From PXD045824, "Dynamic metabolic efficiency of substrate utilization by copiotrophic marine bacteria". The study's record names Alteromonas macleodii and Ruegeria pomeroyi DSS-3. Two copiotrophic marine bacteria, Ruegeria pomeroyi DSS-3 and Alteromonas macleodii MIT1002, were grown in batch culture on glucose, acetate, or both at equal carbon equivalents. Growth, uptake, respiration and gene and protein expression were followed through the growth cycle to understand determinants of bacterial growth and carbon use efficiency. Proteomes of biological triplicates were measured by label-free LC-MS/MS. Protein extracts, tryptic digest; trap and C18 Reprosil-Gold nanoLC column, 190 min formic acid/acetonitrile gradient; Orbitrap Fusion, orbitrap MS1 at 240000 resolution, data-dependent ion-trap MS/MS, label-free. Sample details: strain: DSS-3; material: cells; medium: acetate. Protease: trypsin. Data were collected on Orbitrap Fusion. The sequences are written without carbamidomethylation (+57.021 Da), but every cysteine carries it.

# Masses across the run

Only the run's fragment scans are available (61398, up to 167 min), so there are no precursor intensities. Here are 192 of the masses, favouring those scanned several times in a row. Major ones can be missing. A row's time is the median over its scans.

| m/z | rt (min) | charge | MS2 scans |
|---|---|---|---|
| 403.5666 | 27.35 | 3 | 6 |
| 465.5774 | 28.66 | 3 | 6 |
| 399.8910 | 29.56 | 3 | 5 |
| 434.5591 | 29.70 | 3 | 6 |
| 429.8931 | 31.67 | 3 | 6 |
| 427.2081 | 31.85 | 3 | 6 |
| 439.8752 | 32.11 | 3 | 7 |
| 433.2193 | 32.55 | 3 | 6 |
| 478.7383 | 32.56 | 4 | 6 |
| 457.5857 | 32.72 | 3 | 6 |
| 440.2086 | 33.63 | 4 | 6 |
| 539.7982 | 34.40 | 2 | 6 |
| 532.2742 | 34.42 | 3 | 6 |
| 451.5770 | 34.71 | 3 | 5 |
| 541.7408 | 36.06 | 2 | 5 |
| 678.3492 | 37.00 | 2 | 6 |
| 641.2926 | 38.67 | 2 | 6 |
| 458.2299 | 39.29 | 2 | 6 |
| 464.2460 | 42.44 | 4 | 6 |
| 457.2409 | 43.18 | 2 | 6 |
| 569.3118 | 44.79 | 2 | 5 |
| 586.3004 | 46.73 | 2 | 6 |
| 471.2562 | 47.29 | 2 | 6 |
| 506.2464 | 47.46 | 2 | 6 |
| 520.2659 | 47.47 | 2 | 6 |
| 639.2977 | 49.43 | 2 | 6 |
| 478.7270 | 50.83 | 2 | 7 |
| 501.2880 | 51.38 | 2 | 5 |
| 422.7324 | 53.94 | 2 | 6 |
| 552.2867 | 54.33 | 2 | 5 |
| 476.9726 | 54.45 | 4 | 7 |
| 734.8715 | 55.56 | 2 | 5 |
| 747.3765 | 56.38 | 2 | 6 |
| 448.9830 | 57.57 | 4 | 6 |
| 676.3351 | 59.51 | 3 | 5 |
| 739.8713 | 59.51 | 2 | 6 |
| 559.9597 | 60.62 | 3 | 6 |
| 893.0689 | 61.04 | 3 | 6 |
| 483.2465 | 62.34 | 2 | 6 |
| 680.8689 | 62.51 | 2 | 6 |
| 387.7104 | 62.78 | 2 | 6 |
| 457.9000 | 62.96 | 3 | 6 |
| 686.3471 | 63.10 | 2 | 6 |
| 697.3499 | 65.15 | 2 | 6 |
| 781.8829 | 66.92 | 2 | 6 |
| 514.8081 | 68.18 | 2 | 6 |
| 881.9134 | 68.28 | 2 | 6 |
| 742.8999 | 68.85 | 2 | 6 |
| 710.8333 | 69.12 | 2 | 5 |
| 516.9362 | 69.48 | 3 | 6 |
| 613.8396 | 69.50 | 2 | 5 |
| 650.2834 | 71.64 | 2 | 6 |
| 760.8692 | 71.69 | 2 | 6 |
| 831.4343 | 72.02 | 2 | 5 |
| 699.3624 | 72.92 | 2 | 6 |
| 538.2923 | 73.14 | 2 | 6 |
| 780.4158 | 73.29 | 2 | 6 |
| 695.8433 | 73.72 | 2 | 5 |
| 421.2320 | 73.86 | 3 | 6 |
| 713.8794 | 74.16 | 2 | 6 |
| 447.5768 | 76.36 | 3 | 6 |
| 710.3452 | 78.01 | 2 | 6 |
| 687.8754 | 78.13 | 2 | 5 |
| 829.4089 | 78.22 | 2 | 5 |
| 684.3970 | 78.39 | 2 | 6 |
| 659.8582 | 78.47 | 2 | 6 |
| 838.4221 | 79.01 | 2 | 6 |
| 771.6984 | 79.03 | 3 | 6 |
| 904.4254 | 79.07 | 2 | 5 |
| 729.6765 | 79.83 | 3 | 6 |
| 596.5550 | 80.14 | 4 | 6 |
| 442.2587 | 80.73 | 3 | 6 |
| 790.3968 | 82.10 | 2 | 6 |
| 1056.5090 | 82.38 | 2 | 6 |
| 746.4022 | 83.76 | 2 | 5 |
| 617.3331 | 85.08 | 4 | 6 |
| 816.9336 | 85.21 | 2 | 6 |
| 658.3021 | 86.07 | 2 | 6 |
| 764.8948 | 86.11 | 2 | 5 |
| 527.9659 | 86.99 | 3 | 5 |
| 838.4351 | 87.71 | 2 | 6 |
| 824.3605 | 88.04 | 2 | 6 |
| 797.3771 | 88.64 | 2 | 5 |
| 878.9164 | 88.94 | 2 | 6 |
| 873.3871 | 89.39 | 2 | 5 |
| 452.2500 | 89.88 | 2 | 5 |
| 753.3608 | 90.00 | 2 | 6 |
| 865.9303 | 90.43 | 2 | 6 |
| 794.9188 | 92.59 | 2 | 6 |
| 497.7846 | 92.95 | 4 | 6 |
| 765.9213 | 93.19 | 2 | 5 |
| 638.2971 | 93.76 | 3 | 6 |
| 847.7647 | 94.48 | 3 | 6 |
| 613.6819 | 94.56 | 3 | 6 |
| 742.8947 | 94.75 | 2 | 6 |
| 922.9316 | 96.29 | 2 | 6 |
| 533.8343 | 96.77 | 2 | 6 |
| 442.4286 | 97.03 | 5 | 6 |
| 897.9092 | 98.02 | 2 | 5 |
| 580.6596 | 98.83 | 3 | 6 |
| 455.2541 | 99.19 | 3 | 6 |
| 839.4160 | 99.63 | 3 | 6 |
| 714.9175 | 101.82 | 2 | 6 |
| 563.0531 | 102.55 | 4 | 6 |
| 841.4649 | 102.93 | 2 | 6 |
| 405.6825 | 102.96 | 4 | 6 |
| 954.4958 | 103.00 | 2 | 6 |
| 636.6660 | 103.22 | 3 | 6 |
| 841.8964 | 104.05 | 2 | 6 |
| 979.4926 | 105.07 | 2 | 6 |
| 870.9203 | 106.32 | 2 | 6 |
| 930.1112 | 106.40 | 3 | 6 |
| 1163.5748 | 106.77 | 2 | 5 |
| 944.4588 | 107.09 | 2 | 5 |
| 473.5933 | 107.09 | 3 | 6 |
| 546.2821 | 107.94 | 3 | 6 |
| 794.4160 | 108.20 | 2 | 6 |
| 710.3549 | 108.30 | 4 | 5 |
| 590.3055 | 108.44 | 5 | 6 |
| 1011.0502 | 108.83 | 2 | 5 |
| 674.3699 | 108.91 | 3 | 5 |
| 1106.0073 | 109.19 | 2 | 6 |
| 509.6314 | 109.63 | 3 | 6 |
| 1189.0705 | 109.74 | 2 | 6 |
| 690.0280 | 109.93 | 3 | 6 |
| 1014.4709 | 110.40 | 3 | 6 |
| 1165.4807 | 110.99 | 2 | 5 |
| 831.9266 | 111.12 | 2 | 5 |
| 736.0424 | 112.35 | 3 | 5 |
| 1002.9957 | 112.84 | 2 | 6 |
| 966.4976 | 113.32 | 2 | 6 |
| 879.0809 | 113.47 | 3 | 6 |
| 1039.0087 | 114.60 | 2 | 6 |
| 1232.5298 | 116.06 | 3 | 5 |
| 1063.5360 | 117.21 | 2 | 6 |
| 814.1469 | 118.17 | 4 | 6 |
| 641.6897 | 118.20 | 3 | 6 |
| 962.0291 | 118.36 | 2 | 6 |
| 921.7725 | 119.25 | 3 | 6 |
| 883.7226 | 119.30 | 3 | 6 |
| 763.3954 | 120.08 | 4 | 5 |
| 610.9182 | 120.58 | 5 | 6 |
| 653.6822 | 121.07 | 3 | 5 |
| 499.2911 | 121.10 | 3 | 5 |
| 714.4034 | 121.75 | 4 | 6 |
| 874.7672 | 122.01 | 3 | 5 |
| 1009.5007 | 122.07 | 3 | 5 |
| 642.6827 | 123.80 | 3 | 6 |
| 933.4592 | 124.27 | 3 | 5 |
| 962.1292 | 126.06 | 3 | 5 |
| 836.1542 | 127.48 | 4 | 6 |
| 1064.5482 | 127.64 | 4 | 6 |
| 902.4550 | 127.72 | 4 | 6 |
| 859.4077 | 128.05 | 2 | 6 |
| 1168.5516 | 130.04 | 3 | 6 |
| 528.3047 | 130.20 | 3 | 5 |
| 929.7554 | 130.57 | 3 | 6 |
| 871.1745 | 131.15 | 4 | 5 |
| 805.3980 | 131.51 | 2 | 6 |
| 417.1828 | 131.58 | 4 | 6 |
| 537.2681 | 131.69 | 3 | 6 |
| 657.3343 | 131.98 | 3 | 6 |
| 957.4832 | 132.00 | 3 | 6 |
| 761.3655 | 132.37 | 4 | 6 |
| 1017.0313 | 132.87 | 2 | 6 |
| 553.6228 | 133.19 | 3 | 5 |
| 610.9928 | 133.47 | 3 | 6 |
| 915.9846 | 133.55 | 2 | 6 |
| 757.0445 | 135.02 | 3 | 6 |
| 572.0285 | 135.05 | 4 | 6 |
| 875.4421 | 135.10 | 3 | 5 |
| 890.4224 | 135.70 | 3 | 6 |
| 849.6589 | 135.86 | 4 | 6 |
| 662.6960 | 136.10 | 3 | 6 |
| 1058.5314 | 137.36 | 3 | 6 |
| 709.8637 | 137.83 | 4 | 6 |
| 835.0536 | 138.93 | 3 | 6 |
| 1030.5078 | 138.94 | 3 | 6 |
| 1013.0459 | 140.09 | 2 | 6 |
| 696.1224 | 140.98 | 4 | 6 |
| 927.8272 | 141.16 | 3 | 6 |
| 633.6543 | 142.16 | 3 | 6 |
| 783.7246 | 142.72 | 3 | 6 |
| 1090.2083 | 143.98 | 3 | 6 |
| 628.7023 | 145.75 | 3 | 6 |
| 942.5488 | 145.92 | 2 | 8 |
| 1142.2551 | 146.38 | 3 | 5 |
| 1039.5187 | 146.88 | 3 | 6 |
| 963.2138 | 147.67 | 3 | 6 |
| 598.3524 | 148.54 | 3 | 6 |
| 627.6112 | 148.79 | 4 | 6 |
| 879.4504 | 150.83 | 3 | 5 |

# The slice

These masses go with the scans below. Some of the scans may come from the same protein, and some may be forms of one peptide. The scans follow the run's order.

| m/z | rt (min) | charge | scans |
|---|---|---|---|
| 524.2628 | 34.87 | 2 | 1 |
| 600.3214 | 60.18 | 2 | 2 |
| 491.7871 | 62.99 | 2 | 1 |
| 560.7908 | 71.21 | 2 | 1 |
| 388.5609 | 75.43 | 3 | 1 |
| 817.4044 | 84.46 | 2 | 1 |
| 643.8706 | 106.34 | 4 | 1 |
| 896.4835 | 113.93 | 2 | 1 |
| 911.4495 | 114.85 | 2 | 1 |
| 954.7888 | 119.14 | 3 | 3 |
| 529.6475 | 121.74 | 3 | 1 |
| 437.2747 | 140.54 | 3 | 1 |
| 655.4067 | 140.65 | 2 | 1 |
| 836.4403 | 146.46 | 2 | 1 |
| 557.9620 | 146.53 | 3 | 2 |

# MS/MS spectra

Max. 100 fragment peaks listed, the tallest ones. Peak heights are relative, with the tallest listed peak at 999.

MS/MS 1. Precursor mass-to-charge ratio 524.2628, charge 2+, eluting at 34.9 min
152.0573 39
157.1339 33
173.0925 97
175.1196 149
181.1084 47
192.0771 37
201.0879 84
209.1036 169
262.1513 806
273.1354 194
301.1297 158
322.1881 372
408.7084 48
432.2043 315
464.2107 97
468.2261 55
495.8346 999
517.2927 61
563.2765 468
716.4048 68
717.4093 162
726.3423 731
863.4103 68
Assignment: IAHYVSDSR
Match probability: 99%
Alternatives: none close
Fragment assignments: y2 (262.1513), y6 (726.3423), y5 (563.2765), b3 (322.1881), y7^2 (432.2043), y5-H2O^2 (273.1354), internal AH (209.1036), internal HY (301.1297), y1 (175.1196), y4 (464.2107), internal AH-CO (181.1084), a2 (157.1339)

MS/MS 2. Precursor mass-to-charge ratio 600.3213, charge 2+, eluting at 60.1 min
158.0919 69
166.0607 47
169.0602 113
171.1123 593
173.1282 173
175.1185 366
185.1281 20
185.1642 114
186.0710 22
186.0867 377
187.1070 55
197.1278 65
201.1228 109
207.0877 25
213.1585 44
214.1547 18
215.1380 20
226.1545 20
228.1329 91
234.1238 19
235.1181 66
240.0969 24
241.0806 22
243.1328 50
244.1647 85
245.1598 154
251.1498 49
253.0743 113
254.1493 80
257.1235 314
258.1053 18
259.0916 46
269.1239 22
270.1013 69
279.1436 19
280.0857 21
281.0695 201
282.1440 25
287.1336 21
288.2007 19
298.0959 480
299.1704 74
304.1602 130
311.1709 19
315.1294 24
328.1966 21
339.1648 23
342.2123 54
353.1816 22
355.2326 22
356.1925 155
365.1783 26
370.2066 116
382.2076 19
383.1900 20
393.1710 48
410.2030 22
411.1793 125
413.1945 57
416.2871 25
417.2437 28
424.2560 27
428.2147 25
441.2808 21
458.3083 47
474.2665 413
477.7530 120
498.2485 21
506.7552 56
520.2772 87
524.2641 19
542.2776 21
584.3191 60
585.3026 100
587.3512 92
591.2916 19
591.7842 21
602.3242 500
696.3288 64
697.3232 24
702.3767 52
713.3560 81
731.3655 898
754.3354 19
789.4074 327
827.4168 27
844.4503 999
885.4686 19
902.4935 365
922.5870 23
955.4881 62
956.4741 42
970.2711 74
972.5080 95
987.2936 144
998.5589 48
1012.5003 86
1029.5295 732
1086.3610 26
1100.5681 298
Assignment: VAGQLEQGLER
Match probability: 99%
Alternatives: none close
Fragment assignments: y7 (844.4503), y6 (731.3655), y9 (1029.5295), b2 (171.1123), y5 (602.3242), y4 (474.2665), internal GQ (186.0867), y1 (175.1185), internal AGQ (257.1235), y10 (1100.5681), b4 (356.1925), y2 (304.1602), y8-H2O^2 (477.7530), internal AGQL (370.2066), y5-NH3 (585.3026), y8 (972.5080), b3 (228.1329), y9-NH3 (1012.5003), y6-H2O (713.3560), internal GQL (299.1704), y1-NH3 (158.0919), y8-NH3 (955.4881), y5-H2O (584.3191), y9-NH3^2 (506.7552), internal LE (243.1328), y3 (417.2437), y7-NH3 (827.4168), internal GQLE (428.2147), internal EQG (315.1294), internal EQ-H2O (240.0969), b4-NH3 (339.1648), y2-NH3 (287.1336), y10-NH3^2 (542.2776), a4 (328.1966), internal LE-CO (215.1380), internal EQ (258.1053)

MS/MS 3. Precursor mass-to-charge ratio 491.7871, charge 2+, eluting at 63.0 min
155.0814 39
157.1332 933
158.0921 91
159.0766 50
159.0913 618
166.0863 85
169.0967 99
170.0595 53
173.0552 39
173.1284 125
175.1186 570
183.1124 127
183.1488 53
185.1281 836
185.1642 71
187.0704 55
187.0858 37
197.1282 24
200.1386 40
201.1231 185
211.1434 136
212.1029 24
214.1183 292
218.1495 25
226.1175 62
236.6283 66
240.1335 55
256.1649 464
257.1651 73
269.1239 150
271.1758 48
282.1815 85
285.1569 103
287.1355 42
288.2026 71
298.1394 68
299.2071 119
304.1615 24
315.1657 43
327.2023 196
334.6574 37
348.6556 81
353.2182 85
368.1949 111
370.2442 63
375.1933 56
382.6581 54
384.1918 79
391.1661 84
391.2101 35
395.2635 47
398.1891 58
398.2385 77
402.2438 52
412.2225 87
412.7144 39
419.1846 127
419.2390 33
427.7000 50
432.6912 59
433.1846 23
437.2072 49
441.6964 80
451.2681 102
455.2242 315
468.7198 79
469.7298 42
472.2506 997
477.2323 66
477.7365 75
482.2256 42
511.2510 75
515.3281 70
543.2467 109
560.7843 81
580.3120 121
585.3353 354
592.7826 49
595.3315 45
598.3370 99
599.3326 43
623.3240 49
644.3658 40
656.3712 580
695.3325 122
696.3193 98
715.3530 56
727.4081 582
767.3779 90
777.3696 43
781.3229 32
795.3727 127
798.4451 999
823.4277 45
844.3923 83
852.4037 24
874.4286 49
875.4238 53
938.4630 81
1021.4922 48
Assignment: ALAAALPAER
Match probability: 99%
Alternatives: none close
Fragment assignments: y8 (798.4451), y4 (472.2506), a2 (157.1332), b2 (185.1281), y7 (727.4081), y6 (656.3712), y1 (175.1186), b3 (256.1649), y5 (585.3353), y4-NH3 (455.2242), internal AAA (214.1183), b4 (327.2023), internal LP (211.1434), a4 (299.2071), internal PA (169.0967), y1-NH3 (158.0921), internal AALP (353.2182), internal ALP (282.1815), b5 (398.2385), internal PAE (298.1394), a5 (370.2442), internal LP-CO (183.1488), y2-NH3 (287.1355), y8-NH3^2 (391.2101), y2 (304.1615)
Probable second peptide in the scan: GDIVM[+15.9949]DKDEYIR (3+, m/z 490.57): b2 (173.0552), y2 (288.2026), y3 (451.2681), y4 (580.3120), y5 (695.3325), y6 (823.4277)

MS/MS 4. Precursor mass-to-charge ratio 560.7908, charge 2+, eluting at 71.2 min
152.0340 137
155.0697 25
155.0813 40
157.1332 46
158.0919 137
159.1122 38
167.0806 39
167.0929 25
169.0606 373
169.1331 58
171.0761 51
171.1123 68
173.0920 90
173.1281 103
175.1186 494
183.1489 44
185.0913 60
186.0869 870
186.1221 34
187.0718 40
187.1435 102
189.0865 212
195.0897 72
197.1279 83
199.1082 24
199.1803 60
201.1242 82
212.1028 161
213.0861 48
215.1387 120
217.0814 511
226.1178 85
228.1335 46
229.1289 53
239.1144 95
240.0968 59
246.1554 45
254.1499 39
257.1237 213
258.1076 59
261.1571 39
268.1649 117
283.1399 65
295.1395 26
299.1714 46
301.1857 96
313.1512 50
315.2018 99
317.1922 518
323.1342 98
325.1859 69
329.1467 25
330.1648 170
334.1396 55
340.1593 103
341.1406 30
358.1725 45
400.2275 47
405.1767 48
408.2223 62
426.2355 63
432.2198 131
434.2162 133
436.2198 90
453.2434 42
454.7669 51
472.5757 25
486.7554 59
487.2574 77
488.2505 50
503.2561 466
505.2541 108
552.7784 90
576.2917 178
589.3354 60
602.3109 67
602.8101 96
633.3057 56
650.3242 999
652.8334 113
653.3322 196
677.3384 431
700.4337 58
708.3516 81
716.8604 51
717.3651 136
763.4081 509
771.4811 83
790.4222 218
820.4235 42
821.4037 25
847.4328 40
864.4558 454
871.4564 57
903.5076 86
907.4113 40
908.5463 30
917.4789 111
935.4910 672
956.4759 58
Assignment: GQATLFADAAR
Match probability: 99%
Alternatives: none close
Fragment assignments: y6 (650.3242), b2 (186.0869), y9 (935.4910), y3 (317.1922), y7 (763.4081), y1 (175.1186), y5 (503.2561), y8 (864.4558), b2-NH3 (169.0606), b3 (257.1237), a2 (158.0919), y4 (432.2198), internal TL (215.1387), y9-H2O (917.4789), b4-H2O (340.1593), internal TL-CO (187.1435), b3-H2O (239.1144), internal AT (173.0920), internal TL-H2O (197.1279), b3-NH3 (240.0968), internal ADA (258.1076), internal FAD (334.1396), a3 (229.1289), internal FADA (405.1767), b4 (358.1725), y2 (246.1554), b5-H2O (453.2434), y8-NH3 (847.4328), internal AT-H2O (155.0813), internal AD (187.0718), internal LF (261.1571), internal ADAA (329.1467)

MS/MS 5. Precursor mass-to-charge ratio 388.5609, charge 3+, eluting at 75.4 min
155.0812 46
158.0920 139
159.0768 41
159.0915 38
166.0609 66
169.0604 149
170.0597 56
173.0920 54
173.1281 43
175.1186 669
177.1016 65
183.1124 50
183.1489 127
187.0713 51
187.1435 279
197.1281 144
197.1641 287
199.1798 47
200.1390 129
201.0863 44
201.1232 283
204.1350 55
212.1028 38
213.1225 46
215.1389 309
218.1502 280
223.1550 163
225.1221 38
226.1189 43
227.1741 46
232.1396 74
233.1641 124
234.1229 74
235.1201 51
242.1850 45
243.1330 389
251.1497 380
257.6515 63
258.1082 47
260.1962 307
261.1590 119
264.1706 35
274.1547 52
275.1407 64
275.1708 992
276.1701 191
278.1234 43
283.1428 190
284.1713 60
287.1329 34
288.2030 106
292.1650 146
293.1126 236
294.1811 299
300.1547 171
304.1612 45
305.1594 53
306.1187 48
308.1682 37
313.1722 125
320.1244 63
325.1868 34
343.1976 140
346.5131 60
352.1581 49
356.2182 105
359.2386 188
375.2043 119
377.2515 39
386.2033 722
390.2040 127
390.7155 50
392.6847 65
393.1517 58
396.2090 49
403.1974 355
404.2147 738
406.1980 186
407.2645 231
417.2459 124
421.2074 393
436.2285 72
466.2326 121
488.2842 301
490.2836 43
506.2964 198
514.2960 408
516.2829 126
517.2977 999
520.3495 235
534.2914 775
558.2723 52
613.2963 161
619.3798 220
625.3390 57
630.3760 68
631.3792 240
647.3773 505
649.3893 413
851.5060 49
Assignment: KYELLLEGAK
Match probability: 99%
Alternatives: none close
Fragment assignments: y5 (517.2977), y3 (275.1708), b4 (534.2914), y4 (404.2147), y4-H2O (386.2033), b5 (647.3773), b3 (421.2074), b3-H2O (403.1974), y2-NH3 (201.1232), y2 (218.1502), a5 (619.3798), a4 (506.2964), internal YEL (406.1980), internal LEG (300.1547), b2 (292.1650), y2-H2O (200.1390), b4-H2O (516.2829), internal ELL (356.2182), y6 (630.3760), b2-NH3 (275.1407), b2-H2O (274.1547), internal EGA (258.1082), a2 (264.1706)

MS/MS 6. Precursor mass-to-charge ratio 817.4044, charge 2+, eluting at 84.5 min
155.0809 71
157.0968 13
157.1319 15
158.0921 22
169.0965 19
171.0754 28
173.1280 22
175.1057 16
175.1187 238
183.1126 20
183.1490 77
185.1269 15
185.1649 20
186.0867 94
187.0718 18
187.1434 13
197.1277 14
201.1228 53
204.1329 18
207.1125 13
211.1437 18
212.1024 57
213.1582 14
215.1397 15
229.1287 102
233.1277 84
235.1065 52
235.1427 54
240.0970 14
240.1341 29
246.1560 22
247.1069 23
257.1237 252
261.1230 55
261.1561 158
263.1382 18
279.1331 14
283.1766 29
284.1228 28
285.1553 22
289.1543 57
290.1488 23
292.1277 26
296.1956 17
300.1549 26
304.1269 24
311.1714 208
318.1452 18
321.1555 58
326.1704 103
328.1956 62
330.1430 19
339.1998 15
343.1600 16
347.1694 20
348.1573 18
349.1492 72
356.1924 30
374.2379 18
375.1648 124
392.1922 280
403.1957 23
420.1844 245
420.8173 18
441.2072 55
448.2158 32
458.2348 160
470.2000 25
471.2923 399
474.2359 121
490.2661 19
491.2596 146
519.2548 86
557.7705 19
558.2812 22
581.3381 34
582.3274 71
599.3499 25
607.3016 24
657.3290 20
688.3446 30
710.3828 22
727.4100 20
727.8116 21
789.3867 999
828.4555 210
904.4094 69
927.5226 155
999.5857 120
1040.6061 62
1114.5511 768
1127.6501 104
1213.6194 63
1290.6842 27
Assignment: AGGAYVPLDPAYPADR isolated at M+1
Match probability: 99%
Alternatives: none close
Fragment assignments: y7 (789.3867), y10 (1114.5511), a5 (392.1922), b4 (257.1237), b5 (420.1844), y1 (175.1187), y4 (458.2348), a6 (491.2596), internal PLD (326.1704), a4 (229.1287), b3 (186.0867), b6 (519.2548), internal YP-CO (233.1277), internal PL-CO (183.1490), internal GGAY (349.1492), y8 (904.4094), y11 (1213.6194), y4-NH3 (441.2072), internal YP (261.1230), internal YV-CO (235.1427), internal AY (235.1065), internal DPA (284.1228), internal GAY (292.1277), internal AYPA (403.1957), y2 (290.1488), a3 (158.0921), internal PA (169.0965), internal YV (263.1382), internal AD (187.0718), internal PL (211.1437), internal VP (197.1277), internal AY-CO (207.1125)

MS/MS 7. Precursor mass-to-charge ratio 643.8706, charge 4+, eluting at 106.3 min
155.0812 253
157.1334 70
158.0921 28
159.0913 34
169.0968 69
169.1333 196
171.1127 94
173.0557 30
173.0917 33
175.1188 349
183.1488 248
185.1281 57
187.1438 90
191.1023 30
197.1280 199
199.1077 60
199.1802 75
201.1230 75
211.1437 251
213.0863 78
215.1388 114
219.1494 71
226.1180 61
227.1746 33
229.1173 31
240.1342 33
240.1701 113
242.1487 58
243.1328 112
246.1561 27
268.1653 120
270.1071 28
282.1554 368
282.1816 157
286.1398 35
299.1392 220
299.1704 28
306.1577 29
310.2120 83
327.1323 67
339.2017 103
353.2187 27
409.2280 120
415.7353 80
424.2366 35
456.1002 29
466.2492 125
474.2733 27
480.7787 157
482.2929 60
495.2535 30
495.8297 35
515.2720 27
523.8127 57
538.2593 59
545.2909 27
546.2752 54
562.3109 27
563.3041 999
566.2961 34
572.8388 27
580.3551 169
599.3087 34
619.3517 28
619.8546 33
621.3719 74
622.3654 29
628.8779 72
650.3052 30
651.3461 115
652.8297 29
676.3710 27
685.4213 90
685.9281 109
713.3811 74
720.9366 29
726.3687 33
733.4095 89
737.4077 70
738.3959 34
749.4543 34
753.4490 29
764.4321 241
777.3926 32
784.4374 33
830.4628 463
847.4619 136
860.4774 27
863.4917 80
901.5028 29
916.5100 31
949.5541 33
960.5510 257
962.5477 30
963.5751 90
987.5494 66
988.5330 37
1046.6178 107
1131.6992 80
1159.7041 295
Assignment: LPLAAMRPLPVPLAGSSAPGIPGPHR
Match probability: 99%
Alternatives: none close
Fragment assignments: y5 (563.3041), y8 (830.4628), y5^2 (282.1554), y1 (175.1188), b11 (1159.7041), internal PG (155.0812), b2 (211.1437), a2 (183.1488), internal PV (197.1280), internal PV-CO (169.1333), b11^2 (580.3551), internal PLA (282.1816), y4 (466.2492), internal PGI (268.1653), y3 (409.2280), b13^2 iso1 (685.9281), internal PLAG (339.2017), internal GI (171.1127), b9 (963.5751), b13^2 (685.4213), y7 (733.4095), internal LPV (310.2120), y8^2 (415.7353), b18-NH3^2 (863.4917), a11 (1131.6992), b12^2 (628.8779), internal LA-CO (157.1334), internal AP (169.0968), internal APG (226.1180), b9^2 (482.2929), internal LAG (242.1487), internal LA (185.1281), y5-NH3 (546.2752), y10 (988.5330), b15^2 (749.4543), y9 (901.5028), b7 (753.4490), b14^2 (720.9366), y1-NH3 (158.0921), internal PLAA (353.2187)
Probable second peptide in the scan: YYPVLLEAYR (2+, m/z 643.84): b2 (327.1323), y4 (538.2593), y5 (651.3461), y6 (764.4321), y8 (960.5510)

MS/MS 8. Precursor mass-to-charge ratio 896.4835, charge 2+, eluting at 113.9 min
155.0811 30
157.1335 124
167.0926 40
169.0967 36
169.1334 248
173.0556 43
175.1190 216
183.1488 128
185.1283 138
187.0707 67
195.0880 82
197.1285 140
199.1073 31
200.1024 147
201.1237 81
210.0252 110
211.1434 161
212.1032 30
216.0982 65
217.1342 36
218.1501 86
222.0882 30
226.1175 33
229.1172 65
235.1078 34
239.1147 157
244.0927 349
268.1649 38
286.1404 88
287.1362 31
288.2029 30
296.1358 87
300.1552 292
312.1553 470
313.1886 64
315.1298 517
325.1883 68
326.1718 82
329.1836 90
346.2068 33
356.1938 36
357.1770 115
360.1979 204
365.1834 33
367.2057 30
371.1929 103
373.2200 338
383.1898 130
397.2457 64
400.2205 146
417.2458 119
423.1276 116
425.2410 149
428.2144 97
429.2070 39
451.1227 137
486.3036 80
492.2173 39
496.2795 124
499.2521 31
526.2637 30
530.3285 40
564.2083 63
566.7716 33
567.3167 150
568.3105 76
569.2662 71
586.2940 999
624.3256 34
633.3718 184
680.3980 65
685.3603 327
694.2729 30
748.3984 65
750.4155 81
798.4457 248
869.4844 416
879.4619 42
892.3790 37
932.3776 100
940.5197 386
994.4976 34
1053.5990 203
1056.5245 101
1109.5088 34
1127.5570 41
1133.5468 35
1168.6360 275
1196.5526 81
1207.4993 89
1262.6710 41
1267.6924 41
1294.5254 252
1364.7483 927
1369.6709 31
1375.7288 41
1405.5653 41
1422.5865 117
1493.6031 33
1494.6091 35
Assignment: ALDGAPVDLAALVPEGQR
Match probability: 99%
Alternatives: none close
Fragment assignments: y5 (586.2940), y13 (1364.7483), internal EGQ (315.1298), internal PVD (312.1553), y8 (869.4844), y9 (940.5197), internal DGA (244.0927), y6 (685.3603), b3 (300.1552), y11 (1168.6360), y7 (798.4457), internal PV-CO (169.1334), y1 (175.1190), y3 (360.1979), y10 (1053.5990), internal PVDLAA (567.3167), internal PVDL (425.2410), a5 (400.2205), internal PV (197.1285), b2 (185.1283), internal APVD (383.1898), internal PVDLA (496.2795), a2 (157.1335), b4 (357.1770), internal DLAA (371.1929), b5 (428.2144), a4 (329.1836), internal LDG (286.1404), internal VPE (326.1718), internal LD-CO (201.1237), y5-NH3 (569.2662), internal GAPV (325.1883), internal EG (187.0707), internal LD (229.1172), internal DG (173.0556), y12 (1267.6924), internal APV (268.1649), internal AP (169.0967), internal GAP (226.1175)

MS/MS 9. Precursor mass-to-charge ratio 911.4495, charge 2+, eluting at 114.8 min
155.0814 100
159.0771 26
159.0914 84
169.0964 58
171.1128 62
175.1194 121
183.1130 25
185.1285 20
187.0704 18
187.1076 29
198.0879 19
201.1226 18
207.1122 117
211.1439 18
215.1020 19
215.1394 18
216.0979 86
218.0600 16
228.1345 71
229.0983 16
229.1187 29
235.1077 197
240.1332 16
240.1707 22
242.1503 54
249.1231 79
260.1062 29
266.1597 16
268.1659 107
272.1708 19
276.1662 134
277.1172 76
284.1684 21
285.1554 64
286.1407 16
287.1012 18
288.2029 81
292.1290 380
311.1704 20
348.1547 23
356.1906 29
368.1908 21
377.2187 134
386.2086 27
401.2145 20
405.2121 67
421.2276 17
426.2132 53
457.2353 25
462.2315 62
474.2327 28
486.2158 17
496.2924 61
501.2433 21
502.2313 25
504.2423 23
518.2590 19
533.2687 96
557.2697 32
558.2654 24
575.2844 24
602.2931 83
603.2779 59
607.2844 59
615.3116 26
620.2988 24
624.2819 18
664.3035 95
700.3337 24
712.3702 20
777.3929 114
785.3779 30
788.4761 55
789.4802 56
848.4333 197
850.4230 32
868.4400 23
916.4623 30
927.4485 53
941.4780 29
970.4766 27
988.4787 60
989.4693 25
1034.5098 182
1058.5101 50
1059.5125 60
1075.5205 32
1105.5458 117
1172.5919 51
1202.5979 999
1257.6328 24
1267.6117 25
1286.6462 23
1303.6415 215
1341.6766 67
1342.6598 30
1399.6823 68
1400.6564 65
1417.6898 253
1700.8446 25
Assignment: YAGLNTPAWALMAGETR
Match probability: 99%
Alternatives: none close
Fragment assignments: y11 (1202.5979), b3 (292.1290), b14 (1417.6898), y12 (1303.6415), y8 (848.4333), b2 (235.1077), y9 (1034.5098), y2 (276.1662), a4 (377.2187), y1 (175.1194), y10 (1105.5458), a2 (207.1122), y7 (777.3929), y5 (533.2687), y6 (664.3035), internal NT (216.0979), imm W (159.0914), b6-H2O (602.2931), internal LN (228.1345), b14-H2O (1399.6823), b4 (405.2121), b14-NH3 (1400.6564), internal GLN (285.1554), internal GL (171.1128), y4 (462.2315), b6-NH3 (603.2779), internal PA (169.0964), internal AGL (242.1503), internal PAWA (426.2132), b13-H2O (1342.6598), internal AGLN (356.1906), internal MAG (260.1062), internal GE-CO (159.0771), b5-NH3 (502.2313), b7-NH3 (700.3337), b6 (620.2988), b5-H2O (501.2433), internal AL (185.1285), internal NT-H2O (198.0879), internal GE (187.0704)

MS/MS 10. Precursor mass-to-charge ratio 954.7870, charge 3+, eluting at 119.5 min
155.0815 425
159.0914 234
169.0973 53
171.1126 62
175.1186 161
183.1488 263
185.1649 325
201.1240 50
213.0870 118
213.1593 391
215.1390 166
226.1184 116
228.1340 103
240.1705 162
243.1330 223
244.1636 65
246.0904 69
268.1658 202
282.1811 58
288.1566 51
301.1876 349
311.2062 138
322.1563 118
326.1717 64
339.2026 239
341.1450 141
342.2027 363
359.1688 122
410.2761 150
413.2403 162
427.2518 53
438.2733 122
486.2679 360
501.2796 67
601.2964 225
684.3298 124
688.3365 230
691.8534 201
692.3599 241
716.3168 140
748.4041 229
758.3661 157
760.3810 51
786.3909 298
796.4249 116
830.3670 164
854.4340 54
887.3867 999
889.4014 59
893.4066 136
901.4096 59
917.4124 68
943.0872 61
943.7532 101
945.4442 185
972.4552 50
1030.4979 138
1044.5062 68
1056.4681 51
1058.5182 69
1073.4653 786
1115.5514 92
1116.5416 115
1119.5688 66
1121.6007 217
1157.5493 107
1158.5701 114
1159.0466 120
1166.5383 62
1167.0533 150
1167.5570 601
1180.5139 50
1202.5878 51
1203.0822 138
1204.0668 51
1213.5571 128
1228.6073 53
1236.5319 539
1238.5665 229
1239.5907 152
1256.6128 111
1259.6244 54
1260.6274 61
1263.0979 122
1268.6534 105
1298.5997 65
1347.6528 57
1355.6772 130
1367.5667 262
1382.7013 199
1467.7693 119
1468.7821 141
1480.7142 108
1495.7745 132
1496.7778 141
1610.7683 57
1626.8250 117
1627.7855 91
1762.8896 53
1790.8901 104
Assignment: GPIAVSDRPIDFNLMYWGNDDGQGPK
Match probability: 99%
Alternatives: none close
Fragment assignments: y9 (887.3867), y10 (1073.4653), y11 (1236.5319), b2 (155.0815), y5 (486.2679), y3 (301.1876), y12 (1367.5667), b13^2 iso1 (692.3599), b4 (339.2026), imm W (159.0914), b14^2 (748.4041), y6 (601.2964), b11 (1121.6007), b3 (268.1658), b13^2 (691.8534), b13 (1382.7013), y8 (830.3670), a3 (240.1705), a5 (410.2761), b14 iso1 (1496.7778), y7 (716.3168), a4 (311.2062), b14 (1495.7745), b5 (438.2733), internal SDR (359.1688), b15 (1626.8250), b8 (796.4249), b12 (1268.6534), internal NL (228.1340), y2 (244.1636), internal PID (326.1717), internal AV (171.1126), internal PIA (282.1811), b21-NH3^2 (1180.5139)
Probable second peptide in the scan: VLEIAPDQAEALEQLAHLNDAAENQR (3+, m/z 953.48): y1 (175.1186), b2 (213.1593), b3 (342.2027), y6 (688.3365), y8 (917.4124), y9 (1030.4979), y10 (1167.5570)

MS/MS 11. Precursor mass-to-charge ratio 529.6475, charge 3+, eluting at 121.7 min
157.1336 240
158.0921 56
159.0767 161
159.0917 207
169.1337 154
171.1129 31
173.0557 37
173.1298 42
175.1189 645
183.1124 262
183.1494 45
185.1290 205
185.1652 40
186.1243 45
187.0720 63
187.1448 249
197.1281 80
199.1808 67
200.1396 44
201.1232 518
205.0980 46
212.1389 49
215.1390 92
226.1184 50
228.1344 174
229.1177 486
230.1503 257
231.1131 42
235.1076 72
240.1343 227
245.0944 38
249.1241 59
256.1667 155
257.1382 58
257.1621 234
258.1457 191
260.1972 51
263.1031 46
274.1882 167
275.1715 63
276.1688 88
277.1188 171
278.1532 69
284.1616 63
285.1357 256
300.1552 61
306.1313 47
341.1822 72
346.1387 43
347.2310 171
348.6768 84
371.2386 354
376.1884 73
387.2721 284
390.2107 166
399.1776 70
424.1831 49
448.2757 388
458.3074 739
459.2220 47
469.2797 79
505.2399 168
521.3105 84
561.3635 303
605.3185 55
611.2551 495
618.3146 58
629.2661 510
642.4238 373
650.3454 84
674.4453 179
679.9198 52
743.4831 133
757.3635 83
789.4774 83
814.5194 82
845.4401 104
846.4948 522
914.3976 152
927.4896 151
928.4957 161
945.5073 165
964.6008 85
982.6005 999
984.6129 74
Assignment: LDFTKPAATLAALVR
Match probability: 99%
Alternatives: none close
Fragment assignments: y10 (982.6005), y4 (458.3074), y1 (175.1189), a2 (201.1232), b2 (229.1177), y6 (642.4238), y3 (387.2721), y2-NH3 (257.1621), internal PAA (240.1343), y2 (274.1882), b9 (945.5073), b9-NH3 (928.4957), internal LAA (256.1667), b9-H2O (927.4896), y7 (743.4831), y10-H2O (964.6008), y8 (814.5194), b3 (376.1884), internal PAAT (341.1822), y1-NH3 (158.0921), b5 (605.3185), y13^2 (679.9198), b4-H2O (459.2220)

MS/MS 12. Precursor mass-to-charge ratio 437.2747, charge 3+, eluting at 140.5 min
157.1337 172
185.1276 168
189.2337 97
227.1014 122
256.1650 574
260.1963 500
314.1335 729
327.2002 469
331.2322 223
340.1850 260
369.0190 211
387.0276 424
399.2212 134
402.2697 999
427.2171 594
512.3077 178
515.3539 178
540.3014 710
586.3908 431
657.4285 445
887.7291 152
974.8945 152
Assignment: SPELLIAALAALK
Match probability: 99%
Alternatives: none close
Fragment assignments: y4 (402.2697), b3 (314.1335), b5 (540.3014), b4 (427.2171), internal IAA (256.1650), y2 (260.1963), internal AALA (327.2002), y7 (657.4285), y6 (586.3908), internal PEL (340.1850), y3 (331.2322), y5 (515.3539), a5 (512.3077), internal IA-CO (157.1337), internal IA (185.1276), a4 (399.2212), internal PE (227.1014)

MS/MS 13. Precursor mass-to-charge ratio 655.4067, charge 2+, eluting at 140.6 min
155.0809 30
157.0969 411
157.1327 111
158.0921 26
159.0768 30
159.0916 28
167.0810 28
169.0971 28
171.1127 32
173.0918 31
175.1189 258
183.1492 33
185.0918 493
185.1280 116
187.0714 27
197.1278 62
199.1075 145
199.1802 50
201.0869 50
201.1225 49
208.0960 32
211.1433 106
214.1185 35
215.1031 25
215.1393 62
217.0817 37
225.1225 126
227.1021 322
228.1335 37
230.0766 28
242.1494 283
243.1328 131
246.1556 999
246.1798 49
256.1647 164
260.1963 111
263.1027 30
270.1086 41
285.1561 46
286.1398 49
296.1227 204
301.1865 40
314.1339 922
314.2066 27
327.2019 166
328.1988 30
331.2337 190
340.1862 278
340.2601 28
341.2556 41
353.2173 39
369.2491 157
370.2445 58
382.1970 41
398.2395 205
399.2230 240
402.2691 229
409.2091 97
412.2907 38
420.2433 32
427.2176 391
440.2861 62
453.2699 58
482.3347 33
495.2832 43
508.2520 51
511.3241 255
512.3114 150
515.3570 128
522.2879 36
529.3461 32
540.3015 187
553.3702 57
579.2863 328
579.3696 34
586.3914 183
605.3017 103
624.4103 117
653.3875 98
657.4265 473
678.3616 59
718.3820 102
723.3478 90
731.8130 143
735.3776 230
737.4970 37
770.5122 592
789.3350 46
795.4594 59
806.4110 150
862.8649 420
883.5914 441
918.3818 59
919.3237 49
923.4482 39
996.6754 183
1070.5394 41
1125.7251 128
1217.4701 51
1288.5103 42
The same neutral mass as scan 12, at another charge and at about the same time. The peaks in common include that scan's b4, b5, y2, y3, y4, y5, y6 and y7.
Assignment: SPELLIAALAALK
Match probability: 99%
Alternatives: none close
Fragment assignments: b3 (314.1339), y8 (770.5122), b2 (185.0918), y7 (657.4265), y9 (883.5914), a2 (157.0969), b4 (427.2176), internal PE (227.1021), internal PEL (340.1862), a4 (399.2230), y4 (402.2691), b3-H2O (296.1227), y3 (331.2337), b5 (540.3015), y6 (586.3914), y10 (996.6754), internal AALA (327.2019), internal IAA (256.1647), internal LIAA (369.2491), internal PE-CO (199.1075), internal EL (243.1328), y5 (515.3570), y11 (1125.7251), internal EL-H2O (225.1225), internal IA (185.1280), y2 (260.1963), internal IA-CO (157.1327), b6 (653.3875), b4-H2O (409.2091), internal EL-CO (215.1393), b8 (795.4594), internal PELL (453.2699), a3 (286.1398), b5-H2O (522.2879), internal LLI (340.2601), b2-H2O (167.0810), y3-NH3 (314.2066)

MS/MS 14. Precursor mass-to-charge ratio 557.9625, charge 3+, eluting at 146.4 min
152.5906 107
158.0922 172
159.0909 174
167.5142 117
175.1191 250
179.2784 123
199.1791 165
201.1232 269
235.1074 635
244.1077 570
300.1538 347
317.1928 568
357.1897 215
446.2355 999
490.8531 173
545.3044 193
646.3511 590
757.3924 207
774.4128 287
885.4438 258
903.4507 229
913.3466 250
Assignment: ADLIGWIEQTVEAAR
Match probability: 99%
Alternatives: none close
Fragment assignments: y4 (446.2355), y6 (646.3511), internal GW (244.1077), y3 (317.1928), b3 (300.1538), y7 (774.4128), internal TV (201.1232), y8-H2O (885.4438), y1 (175.1191), y8 (903.4507), internal IGW (357.1897), y5 (545.3044), imm W (159.0909), y1-NH3 (158.0922)

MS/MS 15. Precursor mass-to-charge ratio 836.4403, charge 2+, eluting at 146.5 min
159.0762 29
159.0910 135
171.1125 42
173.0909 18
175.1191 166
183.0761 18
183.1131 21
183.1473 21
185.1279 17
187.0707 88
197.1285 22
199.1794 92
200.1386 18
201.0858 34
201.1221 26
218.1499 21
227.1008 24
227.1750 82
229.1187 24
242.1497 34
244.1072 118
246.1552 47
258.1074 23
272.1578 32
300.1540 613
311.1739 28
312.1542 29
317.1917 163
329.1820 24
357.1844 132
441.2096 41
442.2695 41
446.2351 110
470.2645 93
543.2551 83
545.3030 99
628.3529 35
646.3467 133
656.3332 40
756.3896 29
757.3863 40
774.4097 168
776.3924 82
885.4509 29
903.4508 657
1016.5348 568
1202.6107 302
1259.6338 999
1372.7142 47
The same neutral mass as scan 14, at another charge and at about the same time. Shared peaks include that scan's b3, y1, y3, y4, y5, y6, y7 and y8.
Assignment: ADLIGWIEQTVEAAR
Match probability: 99%
Alternatives: none close
Fragment assignments: y11 (1259.6338), y8 (903.4508), b3 (300.1540), y9 (1016.5348), y10 (1202.6107), y7 (774.4097), y1 (175.1191), y3 (317.1917), imm W (159.0910), y6 (646.3467), internal GW (244.1072), y4 (446.2351), y5 (545.3030), b5 (470.2645), internal LI-CO (199.1794), b2 (187.0707), internal LI (227.1750), y2 (246.1552), y12 (1372.7142), internal IG (171.1125), b6 (656.3332), y7-NH3 (757.3863), internal EA (201.0858), a3 (272.1578), a2 (159.0762), y7-H2O (756.3896), internal TV (201.1221), internal QTV (329.1820), internal DL (229.1187), internal EQ (258.1074), internal TV-H2O (183.1131), internal EA-H2O (183.0761), internal EA-CO (173.0909)

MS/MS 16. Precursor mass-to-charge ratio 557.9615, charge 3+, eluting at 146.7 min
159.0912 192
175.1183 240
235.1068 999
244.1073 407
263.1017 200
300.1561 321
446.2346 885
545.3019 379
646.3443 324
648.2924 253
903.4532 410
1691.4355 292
Same precursor as scan 14 and at about the same time. The peaks in common include that scan's b3, y1, y4, y5, y6 and y8.
Assignment: ADLIGWIEQTVEAAR
Match probability: 90%
Alternatives: none close
Fragment assignments: y4 (446.2346), y8 (903.4532), internal GW (244.1073), y5 (545.3019), y6 (646.3443), b3 (300.1561), y1 (175.1183), imm W (159.0912)

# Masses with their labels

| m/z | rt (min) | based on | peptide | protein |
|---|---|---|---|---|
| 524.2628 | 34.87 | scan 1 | IAHYVSDSR | Non-ribosomal peptide synthetase (Q5LV55) |
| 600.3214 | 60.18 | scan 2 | VAGQLEQGLER | Non-ribosomal peptide synthetase (Q5LV55) |
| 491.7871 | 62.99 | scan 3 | ALAAALPAER | Non-ribosomal peptide synthetase (Q5LV55) |
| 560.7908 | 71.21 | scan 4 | GQATLFADAAR | Non-ribosomal peptide synthetase (Q5LV55) |
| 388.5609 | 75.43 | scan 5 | KYELLLEGAK | Non-ribosomal peptide synthetase (Q5LV55) |
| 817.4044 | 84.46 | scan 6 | AGGAYVPLDPAYPADR isolated at M+1 | Non-ribosomal peptide synthetase (Q5LV55) |
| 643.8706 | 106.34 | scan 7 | LPLAAMRPLPVPLAGSSAPGIPGPHR | Non-ribosomal peptide synthetase (Q5LV55) |
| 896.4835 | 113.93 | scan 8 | ALDGAPVDLAALVPEGQR | Non-ribosomal peptide synthetase (Q5LV55) |
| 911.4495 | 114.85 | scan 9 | YAGLNTPAWALMAGETR | Non-ribosomal peptide synthetase (Q5LV55) |
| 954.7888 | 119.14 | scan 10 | GPIAVSDRPIDFNLMYWGNDDGQGPK | Non-ribosomal peptide synthetase (Q5LV55) |
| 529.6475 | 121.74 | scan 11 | LDFTKPAATLAALVR | Non-ribosomal peptide synthetase (Q5LV55) |
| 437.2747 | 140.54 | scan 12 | SPELLIAALAALK | Non-ribosomal peptide synthetase (Q5LV55) |
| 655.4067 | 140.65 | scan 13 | SPELLIAALAALK | Non-ribosomal peptide synthetase (Q5LV55) |
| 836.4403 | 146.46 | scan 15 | ADLIGWIEQTVEAAR | Non-ribosomal peptide synthetase (Q5LV55) |
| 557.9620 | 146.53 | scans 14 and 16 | ADLIGWIEQTVEAAR | Non-ribosomal peptide synthetase (Q5LV55) |

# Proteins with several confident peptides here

- Scans 1, 2, 3, 4, 5, 6, 7, 8, 9, 10, 11, 12, 13, 14, 15 and 16: 13 peptides of Non-ribosomal peptide synthetase (SPO0847, Q5LV55). These scans cover residues 100-116, 165-175, 198-212, 277-294, 309-318, 322-347, 409-423, 469-479, 597-634 and 760-795 of its 1534 residues.